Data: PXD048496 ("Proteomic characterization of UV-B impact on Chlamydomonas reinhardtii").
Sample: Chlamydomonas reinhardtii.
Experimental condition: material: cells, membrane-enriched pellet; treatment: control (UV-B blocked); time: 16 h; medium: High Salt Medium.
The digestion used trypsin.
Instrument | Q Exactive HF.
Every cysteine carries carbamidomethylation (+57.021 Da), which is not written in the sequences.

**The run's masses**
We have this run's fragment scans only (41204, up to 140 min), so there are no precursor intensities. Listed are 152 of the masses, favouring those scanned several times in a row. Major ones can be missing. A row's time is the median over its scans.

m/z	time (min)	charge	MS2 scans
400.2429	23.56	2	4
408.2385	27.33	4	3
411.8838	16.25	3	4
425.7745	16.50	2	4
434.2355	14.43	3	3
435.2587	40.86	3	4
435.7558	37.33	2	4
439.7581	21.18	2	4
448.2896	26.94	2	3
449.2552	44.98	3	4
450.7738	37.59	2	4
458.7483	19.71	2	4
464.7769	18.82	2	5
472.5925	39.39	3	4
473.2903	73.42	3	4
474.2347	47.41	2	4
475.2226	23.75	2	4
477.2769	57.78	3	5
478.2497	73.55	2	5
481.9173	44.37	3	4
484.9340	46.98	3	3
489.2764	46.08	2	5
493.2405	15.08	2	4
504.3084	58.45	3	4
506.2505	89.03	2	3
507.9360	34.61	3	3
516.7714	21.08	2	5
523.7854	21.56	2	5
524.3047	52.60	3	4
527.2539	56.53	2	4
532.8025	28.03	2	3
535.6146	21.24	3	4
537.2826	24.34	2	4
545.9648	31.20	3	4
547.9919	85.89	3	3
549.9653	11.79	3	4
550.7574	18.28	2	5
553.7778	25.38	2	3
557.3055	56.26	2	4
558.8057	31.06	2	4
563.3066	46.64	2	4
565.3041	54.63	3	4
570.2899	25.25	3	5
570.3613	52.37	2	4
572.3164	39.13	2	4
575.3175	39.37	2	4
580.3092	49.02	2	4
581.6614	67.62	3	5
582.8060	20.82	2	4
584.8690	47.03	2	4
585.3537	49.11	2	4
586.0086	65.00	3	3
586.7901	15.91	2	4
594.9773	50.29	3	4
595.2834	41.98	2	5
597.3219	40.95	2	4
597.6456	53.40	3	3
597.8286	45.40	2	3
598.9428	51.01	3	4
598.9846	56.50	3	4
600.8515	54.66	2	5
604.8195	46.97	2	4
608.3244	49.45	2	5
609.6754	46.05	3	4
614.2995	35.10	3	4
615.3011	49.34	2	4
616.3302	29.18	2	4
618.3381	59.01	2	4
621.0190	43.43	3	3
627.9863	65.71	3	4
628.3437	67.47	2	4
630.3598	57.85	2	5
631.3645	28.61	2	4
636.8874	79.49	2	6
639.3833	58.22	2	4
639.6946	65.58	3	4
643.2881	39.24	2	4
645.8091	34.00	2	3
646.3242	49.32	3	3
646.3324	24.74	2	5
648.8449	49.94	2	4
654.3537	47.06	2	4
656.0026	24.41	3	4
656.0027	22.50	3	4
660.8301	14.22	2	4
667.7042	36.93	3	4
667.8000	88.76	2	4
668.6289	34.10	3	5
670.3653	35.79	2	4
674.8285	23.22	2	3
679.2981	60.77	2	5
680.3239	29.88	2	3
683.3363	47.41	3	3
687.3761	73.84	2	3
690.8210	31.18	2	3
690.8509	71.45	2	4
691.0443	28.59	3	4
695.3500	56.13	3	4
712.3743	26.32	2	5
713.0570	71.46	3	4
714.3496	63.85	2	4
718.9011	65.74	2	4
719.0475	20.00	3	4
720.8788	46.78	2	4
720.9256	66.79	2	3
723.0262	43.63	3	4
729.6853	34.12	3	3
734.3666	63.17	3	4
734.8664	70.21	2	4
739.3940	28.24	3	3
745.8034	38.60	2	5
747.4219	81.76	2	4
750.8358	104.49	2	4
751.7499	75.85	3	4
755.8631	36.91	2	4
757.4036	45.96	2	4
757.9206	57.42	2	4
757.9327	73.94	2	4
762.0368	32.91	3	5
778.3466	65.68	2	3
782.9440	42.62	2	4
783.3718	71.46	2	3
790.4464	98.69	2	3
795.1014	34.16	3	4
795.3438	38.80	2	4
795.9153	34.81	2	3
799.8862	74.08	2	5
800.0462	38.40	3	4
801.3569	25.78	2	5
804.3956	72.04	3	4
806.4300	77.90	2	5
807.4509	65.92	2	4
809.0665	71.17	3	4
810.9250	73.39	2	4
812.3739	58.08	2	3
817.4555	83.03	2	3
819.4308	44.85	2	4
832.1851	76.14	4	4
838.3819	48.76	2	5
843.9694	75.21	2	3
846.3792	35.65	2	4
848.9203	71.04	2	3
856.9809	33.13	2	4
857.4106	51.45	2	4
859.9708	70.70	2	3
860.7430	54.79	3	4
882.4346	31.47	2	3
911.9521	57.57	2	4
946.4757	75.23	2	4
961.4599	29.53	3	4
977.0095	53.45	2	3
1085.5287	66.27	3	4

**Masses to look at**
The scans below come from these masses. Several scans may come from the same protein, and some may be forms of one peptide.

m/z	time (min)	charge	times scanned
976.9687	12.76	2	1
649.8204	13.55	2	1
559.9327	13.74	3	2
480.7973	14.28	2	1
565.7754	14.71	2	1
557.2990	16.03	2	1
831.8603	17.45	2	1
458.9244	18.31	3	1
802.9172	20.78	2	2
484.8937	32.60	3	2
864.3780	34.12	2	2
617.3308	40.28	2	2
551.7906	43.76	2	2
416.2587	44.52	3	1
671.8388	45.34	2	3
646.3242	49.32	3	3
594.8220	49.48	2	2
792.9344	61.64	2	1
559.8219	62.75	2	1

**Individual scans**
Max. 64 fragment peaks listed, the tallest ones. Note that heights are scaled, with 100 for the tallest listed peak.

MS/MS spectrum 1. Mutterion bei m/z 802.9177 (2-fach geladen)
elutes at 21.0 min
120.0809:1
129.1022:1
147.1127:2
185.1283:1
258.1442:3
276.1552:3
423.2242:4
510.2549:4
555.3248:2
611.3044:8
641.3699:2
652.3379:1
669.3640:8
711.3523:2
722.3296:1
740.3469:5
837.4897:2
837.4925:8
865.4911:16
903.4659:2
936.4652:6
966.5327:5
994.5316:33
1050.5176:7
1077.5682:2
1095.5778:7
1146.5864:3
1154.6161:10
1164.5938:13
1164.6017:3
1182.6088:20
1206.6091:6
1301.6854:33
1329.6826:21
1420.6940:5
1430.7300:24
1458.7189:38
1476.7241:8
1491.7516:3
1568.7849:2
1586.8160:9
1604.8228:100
What each peak is: 120.0809 = imm F, 129.1022 = y(1)-H2O, 147.1127 = y(1), 185.1283 = b(2), 258.1442 = y(2)-H2O, 276.1552 = y(2), 423.2242 = y(3), 510.2549 = y(4), 555.3248 = b(5), 611.3044 = y(5), 641.3699 = a(6), 652.3379 = b(6)-NH3, 669.3640 = b(6), 722.3296 = y(6)-H2O, 740.3469 = y(6), 837.4925 = a(8), 865.4911 = b(8), 936.4652 = y(8), 966.5327 = a(9), 994.5316 = b(9), 1050.5176 = y(9), 1077.5682 = b(10)-H2O, 1095.5778 = b(10), 1154.6161 = a(11), 1164.6017 = b(11)-H2O, 1182.6088 = b(11), 1206.6091 = y(10), 1301.6854 = a(12), 1329.6826 = b(12), 1420.6940 = y(12), 1430.7300 = a(13), 1458.7189 = b(13), 1491.7516 = y(13), 1604.8228 = p
Rank 1: IAVDRNPVETSFEK - 0.99
Protein: Photosystem I P700 chlorophyll a apoprotein A1 (psaA, P12154)

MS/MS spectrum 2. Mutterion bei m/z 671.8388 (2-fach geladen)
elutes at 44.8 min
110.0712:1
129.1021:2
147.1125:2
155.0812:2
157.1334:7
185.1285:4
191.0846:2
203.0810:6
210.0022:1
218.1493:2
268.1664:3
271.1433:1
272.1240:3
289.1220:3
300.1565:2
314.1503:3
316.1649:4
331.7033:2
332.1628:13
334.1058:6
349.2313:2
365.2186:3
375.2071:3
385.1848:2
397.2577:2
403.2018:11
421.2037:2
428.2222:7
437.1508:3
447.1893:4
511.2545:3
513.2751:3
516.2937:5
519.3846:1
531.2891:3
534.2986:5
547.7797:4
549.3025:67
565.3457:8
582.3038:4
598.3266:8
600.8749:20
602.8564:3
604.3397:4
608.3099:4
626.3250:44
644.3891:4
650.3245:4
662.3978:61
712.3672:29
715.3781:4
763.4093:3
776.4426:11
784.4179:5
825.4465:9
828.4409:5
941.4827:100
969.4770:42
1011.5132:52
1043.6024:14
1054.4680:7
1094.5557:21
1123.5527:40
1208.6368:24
What each peak is: 129.1021 = y(1)-H2O, 147.1125 = y(1), 157.1334 = a(2), 185.1285 = b(2), 218.1493 = y(2), 268.1664 = b(3)-CH4SO, 300.1565 = int(ADL), 314.1503 = b(3)-H2O, 332.1628 = b(3), 334.1058 = int(M[Oxidation]AD), 365.2186 = y(3), 375.2071 = a(4), 385.1848 = b(4)-H2O, 403.2018 = b(4), 447.1893 = int(IM[Oxidation]AD), 531.2891 = y(5)-H2O, 549.3025 = y(5), 712.3672 = y(6), 825.4465 = y(7), 1011.5132 = y(9), 1094.5557 = y(10)-CH4SO
Rank 1: AIM[Oxidation]ADLYPSFAK - 0.99
Protein: Photosystem I P700 chlorophyll a apoprotein A1 (psaA, P12154)

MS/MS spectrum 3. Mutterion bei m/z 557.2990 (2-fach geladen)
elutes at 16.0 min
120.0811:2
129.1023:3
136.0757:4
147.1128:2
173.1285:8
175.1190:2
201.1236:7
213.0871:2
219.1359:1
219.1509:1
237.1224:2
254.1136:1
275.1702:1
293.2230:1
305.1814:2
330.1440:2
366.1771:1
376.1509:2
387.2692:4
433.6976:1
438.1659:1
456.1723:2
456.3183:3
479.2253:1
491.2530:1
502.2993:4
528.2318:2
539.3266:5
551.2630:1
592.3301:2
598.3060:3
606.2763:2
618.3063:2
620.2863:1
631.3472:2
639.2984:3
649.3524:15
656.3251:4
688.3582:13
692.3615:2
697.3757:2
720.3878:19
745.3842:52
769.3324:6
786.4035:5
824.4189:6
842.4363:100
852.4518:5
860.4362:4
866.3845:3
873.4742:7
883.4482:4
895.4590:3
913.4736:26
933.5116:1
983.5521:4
What each peak is: 173.1285 = a(2), 175.1190 = y(1), 201.1236 = b(2), 387.2692 = y(3), 456.1723 = int(PGGED), 502.2993 = y(4), 631.3472 = y(5), 688.3582 = y(6), 745.3842 = y(7), 824.4189 = y(8)-H2O, 842.4363 = y(8), 895.4590 = y(9)-H2O, 913.4736 = y(9)
Rank 1: TVAPGGEDVLR - 0.99
Protein: Coatomer subunit alpha (CHLRE_13g565850v5, A0A2K3CZA0)

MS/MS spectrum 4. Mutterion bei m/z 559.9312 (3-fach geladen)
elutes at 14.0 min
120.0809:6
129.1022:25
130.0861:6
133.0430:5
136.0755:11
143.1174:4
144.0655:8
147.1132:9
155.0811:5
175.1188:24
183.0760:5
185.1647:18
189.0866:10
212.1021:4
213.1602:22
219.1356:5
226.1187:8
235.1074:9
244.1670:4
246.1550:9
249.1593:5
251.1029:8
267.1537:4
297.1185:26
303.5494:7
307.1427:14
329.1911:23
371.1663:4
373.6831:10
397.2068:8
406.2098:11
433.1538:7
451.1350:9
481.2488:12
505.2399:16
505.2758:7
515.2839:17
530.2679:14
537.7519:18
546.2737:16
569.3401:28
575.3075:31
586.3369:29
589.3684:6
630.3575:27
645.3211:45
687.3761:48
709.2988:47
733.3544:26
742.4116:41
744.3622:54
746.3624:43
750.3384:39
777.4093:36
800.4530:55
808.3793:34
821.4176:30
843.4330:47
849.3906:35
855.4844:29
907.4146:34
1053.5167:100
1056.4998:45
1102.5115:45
What each peak is: no ion series assigned
Rank 1: no peptide assigned

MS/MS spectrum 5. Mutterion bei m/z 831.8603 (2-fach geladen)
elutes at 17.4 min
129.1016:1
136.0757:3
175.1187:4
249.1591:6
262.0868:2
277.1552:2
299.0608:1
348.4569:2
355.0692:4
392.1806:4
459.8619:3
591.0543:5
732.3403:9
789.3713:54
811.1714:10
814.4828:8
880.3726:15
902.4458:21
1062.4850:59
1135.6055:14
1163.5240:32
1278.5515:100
What each peak is: no ion series assigned
Rank 1: unknown

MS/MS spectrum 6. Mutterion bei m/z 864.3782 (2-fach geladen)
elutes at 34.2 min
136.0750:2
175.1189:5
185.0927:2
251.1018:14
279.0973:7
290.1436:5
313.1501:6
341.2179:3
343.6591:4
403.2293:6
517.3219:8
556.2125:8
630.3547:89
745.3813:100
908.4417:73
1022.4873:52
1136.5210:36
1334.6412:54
What each peak is: 136.0750 = imm Y, 175.1189 = y(1), 251.1018 = a(2), 279.0973 = b(2), 290.1436 = y(2), 313.1501 = int(PTN), 341.2179 = int(NLL), 403.2293 = y(3), 630.3547 = y(5), 745.3813 = y(6), 908.4417 = y(7), 1022.4873 = y(8), 1136.5210 = y(9), 1334.6412 = y(11)
Rank 1: DYDPTNNYN[Deamidated]NLLDR - 0.95
Protein: Photosystem I P700 chlorophyll a apoprotein A1 (psaA, P12154)

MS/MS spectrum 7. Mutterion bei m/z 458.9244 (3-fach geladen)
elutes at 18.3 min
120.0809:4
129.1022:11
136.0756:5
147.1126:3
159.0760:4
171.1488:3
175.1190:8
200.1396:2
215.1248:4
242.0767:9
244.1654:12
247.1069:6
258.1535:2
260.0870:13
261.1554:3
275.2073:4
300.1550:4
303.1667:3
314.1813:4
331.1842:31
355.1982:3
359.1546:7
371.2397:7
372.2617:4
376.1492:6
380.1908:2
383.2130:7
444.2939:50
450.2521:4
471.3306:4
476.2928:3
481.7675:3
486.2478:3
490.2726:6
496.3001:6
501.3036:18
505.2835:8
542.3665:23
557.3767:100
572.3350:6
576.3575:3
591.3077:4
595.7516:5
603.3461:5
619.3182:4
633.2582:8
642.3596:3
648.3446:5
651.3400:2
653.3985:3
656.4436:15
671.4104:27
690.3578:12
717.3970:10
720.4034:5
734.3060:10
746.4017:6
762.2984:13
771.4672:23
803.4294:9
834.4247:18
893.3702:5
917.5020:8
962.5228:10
What each peak is: 120.0809 = imm F, 129.1022 = y(1)-H2O, 147.1126 = y(1), 159.0760 = a(2), 275.2073 = y(2), 300.1550 = b(3), 481.7675 = y(8)++, 501.3036 = y(4), 572.3350 = y(5), 803.4294 = b(7), 962.5228 = y(8)
Rank 1: DAIIKDFAPEKK - 0.90
Protein: peptidylprolyl isomerase (CHLRE_03g189800v5, A8IRU6)

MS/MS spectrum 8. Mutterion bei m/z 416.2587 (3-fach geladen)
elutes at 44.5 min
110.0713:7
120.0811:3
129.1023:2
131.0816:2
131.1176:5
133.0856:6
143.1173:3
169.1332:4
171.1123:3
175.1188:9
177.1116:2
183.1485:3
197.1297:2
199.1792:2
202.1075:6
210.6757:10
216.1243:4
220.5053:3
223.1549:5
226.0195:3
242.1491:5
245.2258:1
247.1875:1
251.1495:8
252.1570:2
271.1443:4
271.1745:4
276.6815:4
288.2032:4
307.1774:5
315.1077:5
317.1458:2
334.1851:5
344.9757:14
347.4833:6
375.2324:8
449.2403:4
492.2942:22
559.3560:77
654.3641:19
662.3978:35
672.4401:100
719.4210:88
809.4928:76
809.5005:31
What each peak is: 110.0713 = imm H, 175.1188 = y(1), 242.1491 = b(2), 271.1745 = y(2)-NH3, 288.2032 = y(2), 334.1851 = int(PVH), 375.2324 = y(3), 559.3560 = y(5), 672.4401 = y(6), 809.5005 = y(7)
Rank 1: LQPVHLALSLR - 0.99
Protein: Coatomer subunit alpha (CHLRE_13g565850v5, A0A2K3CZA0)

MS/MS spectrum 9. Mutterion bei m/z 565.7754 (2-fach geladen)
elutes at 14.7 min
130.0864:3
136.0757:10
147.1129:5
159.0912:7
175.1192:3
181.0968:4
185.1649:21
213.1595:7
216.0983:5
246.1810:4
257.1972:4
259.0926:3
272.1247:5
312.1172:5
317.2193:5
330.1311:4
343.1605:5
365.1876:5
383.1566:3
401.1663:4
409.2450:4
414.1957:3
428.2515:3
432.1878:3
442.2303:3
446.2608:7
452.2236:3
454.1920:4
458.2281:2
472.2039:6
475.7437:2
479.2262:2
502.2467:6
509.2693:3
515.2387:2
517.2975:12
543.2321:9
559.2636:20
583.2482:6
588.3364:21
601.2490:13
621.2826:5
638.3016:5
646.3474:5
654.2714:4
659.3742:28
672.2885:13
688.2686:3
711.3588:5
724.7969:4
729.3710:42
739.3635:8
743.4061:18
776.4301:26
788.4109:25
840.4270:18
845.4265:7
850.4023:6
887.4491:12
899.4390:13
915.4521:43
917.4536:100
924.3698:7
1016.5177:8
What each peak is: 130.0864 = y(1)-NH3, 147.1129 = y(1), 159.0912 = imm W, 216.0983 = b(2), 365.1876 = y(3), 458.2281 = y(8)++, 502.2467 = y(4), 559.2636 = y(5), 711.3588 = y(7)-H2O, 729.3710 = y(7), 915.4521 = y(8)
Rank 1: TNWGIGHSMK - 0.99
Protein: Photosystem I P700 chlorophyll a apoprotein A1 (psaA, P12154)

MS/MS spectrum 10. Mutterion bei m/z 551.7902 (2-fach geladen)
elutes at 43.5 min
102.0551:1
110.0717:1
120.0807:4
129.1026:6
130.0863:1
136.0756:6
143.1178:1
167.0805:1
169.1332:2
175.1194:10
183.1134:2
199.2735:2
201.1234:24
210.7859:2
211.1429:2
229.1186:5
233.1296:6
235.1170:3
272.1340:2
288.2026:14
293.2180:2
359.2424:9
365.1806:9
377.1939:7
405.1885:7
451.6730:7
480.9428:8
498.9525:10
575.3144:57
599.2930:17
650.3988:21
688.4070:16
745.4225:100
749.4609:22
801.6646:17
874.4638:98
What each peak is: 102.0551 = imm E, 175.1194 = y(1), 201.1234 = a(2), 229.1186 = b(2), 288.2026 = y(2), 359.2424 = y(3), 575.3144 = y(5), 688.4070 = y(6), 745.4225 = y(7), 874.4638 = y(8)
Rank 1: DLEGISEALR - 0.99
Protein: peptidylprolyl isomerase (CHLRE_03g189800v5, A8IRU6)

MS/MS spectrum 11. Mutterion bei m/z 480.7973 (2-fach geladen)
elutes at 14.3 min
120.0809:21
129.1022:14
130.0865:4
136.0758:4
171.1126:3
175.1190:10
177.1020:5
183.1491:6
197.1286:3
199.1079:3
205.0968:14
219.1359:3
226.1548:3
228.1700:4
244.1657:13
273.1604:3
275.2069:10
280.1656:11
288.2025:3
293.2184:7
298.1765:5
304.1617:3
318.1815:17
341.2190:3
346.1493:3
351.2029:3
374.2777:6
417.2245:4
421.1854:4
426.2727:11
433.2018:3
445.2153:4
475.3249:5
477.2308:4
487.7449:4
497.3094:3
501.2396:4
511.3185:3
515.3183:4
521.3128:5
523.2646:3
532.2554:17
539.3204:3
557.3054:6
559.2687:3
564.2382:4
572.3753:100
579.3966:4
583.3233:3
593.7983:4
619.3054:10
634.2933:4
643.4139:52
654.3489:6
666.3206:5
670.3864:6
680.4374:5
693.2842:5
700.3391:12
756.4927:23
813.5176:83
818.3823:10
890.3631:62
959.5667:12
What each peak is: 120.0809 = imm F, 129.1022 = y(1)-H2O, 130.0865 = y(1)-NH3, 171.1126 = int(GL), 177.1020 = a(2), 199.1079 = int(PT), 205.0968 = b(2), 228.1700 = int(VK), 275.2069 = y(2), 280.1656 = int(PTV-H2O), 298.1765 = int(PTV), 318.1815 = b(3), 374.2777 = y(3), 426.2727 = int(PTVK), 475.3249 = y(4), 572.3753 = y(5), 643.4139 = y(6), 756.4927 = y(7), 813.5176 = y(8)
Rank 1: FGLAPTVKK - 0.99
Protein: Photosystem I reaction center subunit psaK, chloroplastic (PSAK, P14225)

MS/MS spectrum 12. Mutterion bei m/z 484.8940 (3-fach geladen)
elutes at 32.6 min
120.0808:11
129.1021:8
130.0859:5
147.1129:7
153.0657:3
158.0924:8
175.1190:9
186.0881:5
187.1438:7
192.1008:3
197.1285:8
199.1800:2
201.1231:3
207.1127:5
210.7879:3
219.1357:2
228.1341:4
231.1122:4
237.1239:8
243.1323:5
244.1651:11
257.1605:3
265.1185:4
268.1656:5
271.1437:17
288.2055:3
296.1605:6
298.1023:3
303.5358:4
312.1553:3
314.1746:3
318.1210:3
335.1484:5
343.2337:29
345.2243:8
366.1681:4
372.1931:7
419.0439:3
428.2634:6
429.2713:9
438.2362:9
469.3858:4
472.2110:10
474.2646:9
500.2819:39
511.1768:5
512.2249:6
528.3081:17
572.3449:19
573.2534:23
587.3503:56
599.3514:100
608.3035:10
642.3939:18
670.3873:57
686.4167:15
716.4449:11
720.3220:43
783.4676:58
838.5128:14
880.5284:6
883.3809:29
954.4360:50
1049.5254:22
What each peak is: 120.0808 = imm F, 158.0924 = a(2), 175.1190 = y(1), 186.0881 = b(2), 298.1023 = b(3)-NH3, 318.1210 = y(2)-NH3, 335.1484 = y(2), 472.2110 = y(3), 573.2534 = y(4), 720.3220 = y(5), 883.3809 = y(6), 954.4360 = y(7)
Rank 1: NAELAAYFTHCR - 0.99
Protein: Coatomer subunit alpha (CHLRE_13g565850v5, A0A2K3CZA0)

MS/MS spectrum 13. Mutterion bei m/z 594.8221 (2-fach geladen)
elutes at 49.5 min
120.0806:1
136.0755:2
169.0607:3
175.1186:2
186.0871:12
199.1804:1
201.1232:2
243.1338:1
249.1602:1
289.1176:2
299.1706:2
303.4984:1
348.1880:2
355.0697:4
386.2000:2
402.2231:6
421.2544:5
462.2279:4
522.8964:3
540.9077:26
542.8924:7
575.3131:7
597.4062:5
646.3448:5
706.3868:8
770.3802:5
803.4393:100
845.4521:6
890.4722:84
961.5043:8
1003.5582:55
What each peak is: 120.0806 = imm F, 169.0607 = b(2)-NH3, 175.1186 = y(1), 186.0871 = b(2), 201.1232 = int(IS), 299.1706 = b(3), 386.2000 = b(4), 402.2231 = y(7)++, 421.2544 = y(3), 706.3868 = y(6), 803.4393 = y(7), 890.4722 = y(8), 1003.5582 = y(9)
Rank 1: GQISPLGDFVR - 0.99
Protein: Coatomer subunit alpha (CHLRE_13g565850v5, A0A2K3CZA0)

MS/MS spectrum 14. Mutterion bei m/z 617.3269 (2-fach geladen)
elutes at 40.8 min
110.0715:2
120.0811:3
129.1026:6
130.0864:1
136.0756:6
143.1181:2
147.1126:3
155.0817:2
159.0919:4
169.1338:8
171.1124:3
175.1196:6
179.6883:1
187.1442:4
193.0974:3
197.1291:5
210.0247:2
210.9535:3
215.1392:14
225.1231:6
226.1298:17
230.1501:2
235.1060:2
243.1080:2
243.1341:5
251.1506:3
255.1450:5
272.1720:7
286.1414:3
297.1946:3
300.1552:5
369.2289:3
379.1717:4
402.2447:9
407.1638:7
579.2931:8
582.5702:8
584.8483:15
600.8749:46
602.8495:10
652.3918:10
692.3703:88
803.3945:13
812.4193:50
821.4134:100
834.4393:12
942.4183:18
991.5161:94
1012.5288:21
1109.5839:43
What each peak is: 136.0756 = imm Y, 143.1181 = int(LG-CO), 171.1124 = int(LG), 175.1196 = y(1), 215.1392 = a(2), 225.1231 = b(2)-H2O, 243.1341 = b(2), 255.1450 = y(2)-NH3, 272.1720 = y(2), 300.1552 = b(3), 692.3703 = y(6), 803.3945 = y(7)-H2O, 821.4134 = y(7), 991.5161 = y(9)
Rank 1: ELGLEGSYIPR - 0.99
Protein: CYTH domain-containing protein (CHLRE_13g590300v5, A0A2K3D121)

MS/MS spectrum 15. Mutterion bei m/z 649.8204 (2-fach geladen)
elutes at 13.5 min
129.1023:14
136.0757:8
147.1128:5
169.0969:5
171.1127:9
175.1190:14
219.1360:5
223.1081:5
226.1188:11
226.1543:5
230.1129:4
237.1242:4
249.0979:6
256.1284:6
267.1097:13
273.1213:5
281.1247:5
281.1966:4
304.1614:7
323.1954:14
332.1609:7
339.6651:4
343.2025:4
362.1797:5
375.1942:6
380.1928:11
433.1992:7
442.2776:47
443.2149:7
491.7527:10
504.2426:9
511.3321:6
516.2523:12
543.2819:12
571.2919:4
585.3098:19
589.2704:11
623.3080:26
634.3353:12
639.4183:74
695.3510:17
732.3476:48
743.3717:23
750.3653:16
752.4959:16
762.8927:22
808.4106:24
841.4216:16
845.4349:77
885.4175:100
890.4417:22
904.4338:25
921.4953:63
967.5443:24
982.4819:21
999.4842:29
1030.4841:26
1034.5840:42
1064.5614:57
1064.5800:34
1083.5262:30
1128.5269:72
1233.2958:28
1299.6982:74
What each peak is: 175.1190 = y(1), 304.1614 = y(2), 375.1942 = y(3), 491.7527 = y(8)++, 504.2426 = y(4), 732.3476 = y(6), 845.4349 = y(7), 982.4819 = y(8), 1083.5262 = y(9)
Rank 1: GASTHILDEAER - 0.99
Protein: CCT-beta (CHLRE_09g416750v5, A0A2K3DG23)

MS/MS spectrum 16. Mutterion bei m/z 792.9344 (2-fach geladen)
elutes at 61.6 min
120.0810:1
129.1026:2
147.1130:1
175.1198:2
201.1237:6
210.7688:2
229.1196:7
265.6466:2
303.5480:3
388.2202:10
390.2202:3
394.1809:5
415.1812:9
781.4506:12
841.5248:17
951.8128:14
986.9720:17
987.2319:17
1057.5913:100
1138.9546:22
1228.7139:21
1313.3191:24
Compared with scan 10, this peptide measures about 482.29 Da heavier. The peaks in common include scan 10's b(2). Shifted by that mass: that scan's y(3) to 841.5248 (y(8) here), y(5) to 1057.5913 (y(10) here).
What each peak is: 129.1026 = y(1)-H2O, 147.1130 = y(1), 201.1237 = a(2), 229.1196 = b(2), 388.2202 = y(4), 415.1812 = b(4), 841.5248 = y(8), 1057.5913 = y(10)
Rank 1: DLEGISEALRIPGSK - 0.90
Protein: peptidylprolyl isomerase (CHLRE_03g189800v5, A8IRU6)

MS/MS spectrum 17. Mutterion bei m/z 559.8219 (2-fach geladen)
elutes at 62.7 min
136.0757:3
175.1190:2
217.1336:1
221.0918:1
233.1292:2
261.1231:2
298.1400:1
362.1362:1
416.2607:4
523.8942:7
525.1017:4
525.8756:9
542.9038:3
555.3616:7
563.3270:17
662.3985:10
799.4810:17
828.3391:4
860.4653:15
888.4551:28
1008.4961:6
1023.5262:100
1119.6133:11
What each peak is: 136.0757 = imm Y, 175.1190 = y(1), 221.0918 = b(2), 555.3616 = y(5), 799.4810 = y(7)
Rank 1: YGVPFPVLAR - 0.85
Protein: Uncharacterized protein (CHLRE_09g389356v5, A0A2K3DE14)

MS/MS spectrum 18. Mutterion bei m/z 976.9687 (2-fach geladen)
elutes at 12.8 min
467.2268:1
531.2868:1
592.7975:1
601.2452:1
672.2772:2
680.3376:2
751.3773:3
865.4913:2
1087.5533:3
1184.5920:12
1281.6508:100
What each peak is: 467.2268 = int(PPSGGA), 531.2868 = y(5), 592.7975 = y(14)++, 601.2452 = b(6), 672.2772 = b(7), 1087.5533 = y(13), 1184.5920 = y(14), 1281.6508 = y(15)
Rank 1: ETDSPAAPPSGGAAAAAAQQGK - 0.60
Protein: Uncharacterized protein (CHLRE_16g682800v5, A0A2K3CUY2), if the peptide is right

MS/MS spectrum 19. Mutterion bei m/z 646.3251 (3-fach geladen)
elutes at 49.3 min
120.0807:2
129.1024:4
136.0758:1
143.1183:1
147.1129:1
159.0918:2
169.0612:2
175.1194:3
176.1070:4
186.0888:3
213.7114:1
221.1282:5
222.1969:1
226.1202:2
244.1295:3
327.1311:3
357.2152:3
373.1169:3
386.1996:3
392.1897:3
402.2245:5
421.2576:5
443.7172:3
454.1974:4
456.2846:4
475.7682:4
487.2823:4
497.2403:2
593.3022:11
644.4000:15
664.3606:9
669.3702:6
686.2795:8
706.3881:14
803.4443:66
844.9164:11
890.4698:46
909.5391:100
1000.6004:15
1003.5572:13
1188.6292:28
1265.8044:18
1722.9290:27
Relative to scan 13, the neutral mass is about 748.32 Da heavier. The peaks in common include that scan's y(1), y(3), y(6), y(7), y(7)++, y(8) and y(9).
What each peak is: 120.0807 = imm F, 175.1194 = y(1), 186.0888 = int(GQ), 221.1282 = a(2), 373.1169 = int(PDC), 402.2245 = y(7)++, 421.2576 = y(3), 593.3022 = y(5), 706.3881 = y(6), 803.4443 = y(7), 844.9164 = y(15)++, 890.4698 = y(8), 1003.5572 = y(9), 1188.6292 = y(11)
Rank 1: FTPDCKGQISPLGDFVR - 0.99
Protein: Coatomer subunit alpha (CHLRE_13g565850v5, A0A2K3CZA0)

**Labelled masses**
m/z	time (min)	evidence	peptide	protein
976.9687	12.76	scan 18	ETDSPAAPPSGGAAAAAAQQGK (uncertain)	Uncharacterized protein (A0A2K3CUY2), if the peptide is right
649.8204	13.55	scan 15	GASTHILDEAER	CCT-beta (A0A2K3DG23)
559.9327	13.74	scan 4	no label	-
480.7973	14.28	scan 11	FGLAPTVKK	PSAK
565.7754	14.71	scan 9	TNWGIGHSMK	psaA
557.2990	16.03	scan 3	TVAPGGEDVLR	Coatomer subunit alpha (A0A2K3CZA0)
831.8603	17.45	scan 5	no label	-
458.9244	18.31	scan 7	DAIIKDFAPEKK	peptidylprolyl isomerase (A8IRU6)
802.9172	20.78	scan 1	IAVDRNPVETSFEK	psaA
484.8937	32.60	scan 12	NAELAAYFTHCR	Coatomer subunit alpha (A0A2K3CZA0)
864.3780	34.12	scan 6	DYDPTNNYN[Deamidated]NLLDR	psaA
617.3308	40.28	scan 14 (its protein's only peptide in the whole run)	ELGLEGSYIPR	CYTH domain-containing protein (A0A2K3D121) (rests on one peptide)
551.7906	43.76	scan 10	DLEGISEALR	peptidylprolyl isomerase (A8IRU6)
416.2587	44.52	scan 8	LQPVHLALSLR	Coatomer subunit alpha (A0A2K3CZA0)
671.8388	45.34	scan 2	AIM[Oxidation]ADLYPSFAK	psaA
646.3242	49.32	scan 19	FTPDCKGQISPLGDFVR	Coatomer subunit alpha (A0A2K3CZA0)
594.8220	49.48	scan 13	GQISPLGDFVR	Coatomer subunit alpha (A0A2K3CZA0)
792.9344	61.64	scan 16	DLEGISEALRIPGSK	peptidylprolyl isomerase (A8IRU6)
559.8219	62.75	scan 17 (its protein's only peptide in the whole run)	YGVPFPVLAR	Uncharacterized protein (A0A2K3DE14) (rests on one peptide)

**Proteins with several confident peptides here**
- Scans 1, 2, 6 and 9: 4 peptides of Photosystem I P700 chlorophyll a apoprotein A1 (psaA, P12154). These scans cover residues 15-28, 248-259, 314-323 and 416-429 of its 751 residues.
- Scans 3, 8, 12, 13 and 19: 5 peptides of Coatomer subunit alpha (CHLRE_13g565850v5, A0A2K3CZA0). These scans cover residues 171-181, 1104-1126 and 1212-1228 of its 1245 residues.
- Scans 7, 10 and 16: 3 peptides of peptidylprolyl isomerase (CHLRE_03g189800v5, A8IRU6). These scans cover residues 104-118 and 139-150 of its 413 residues.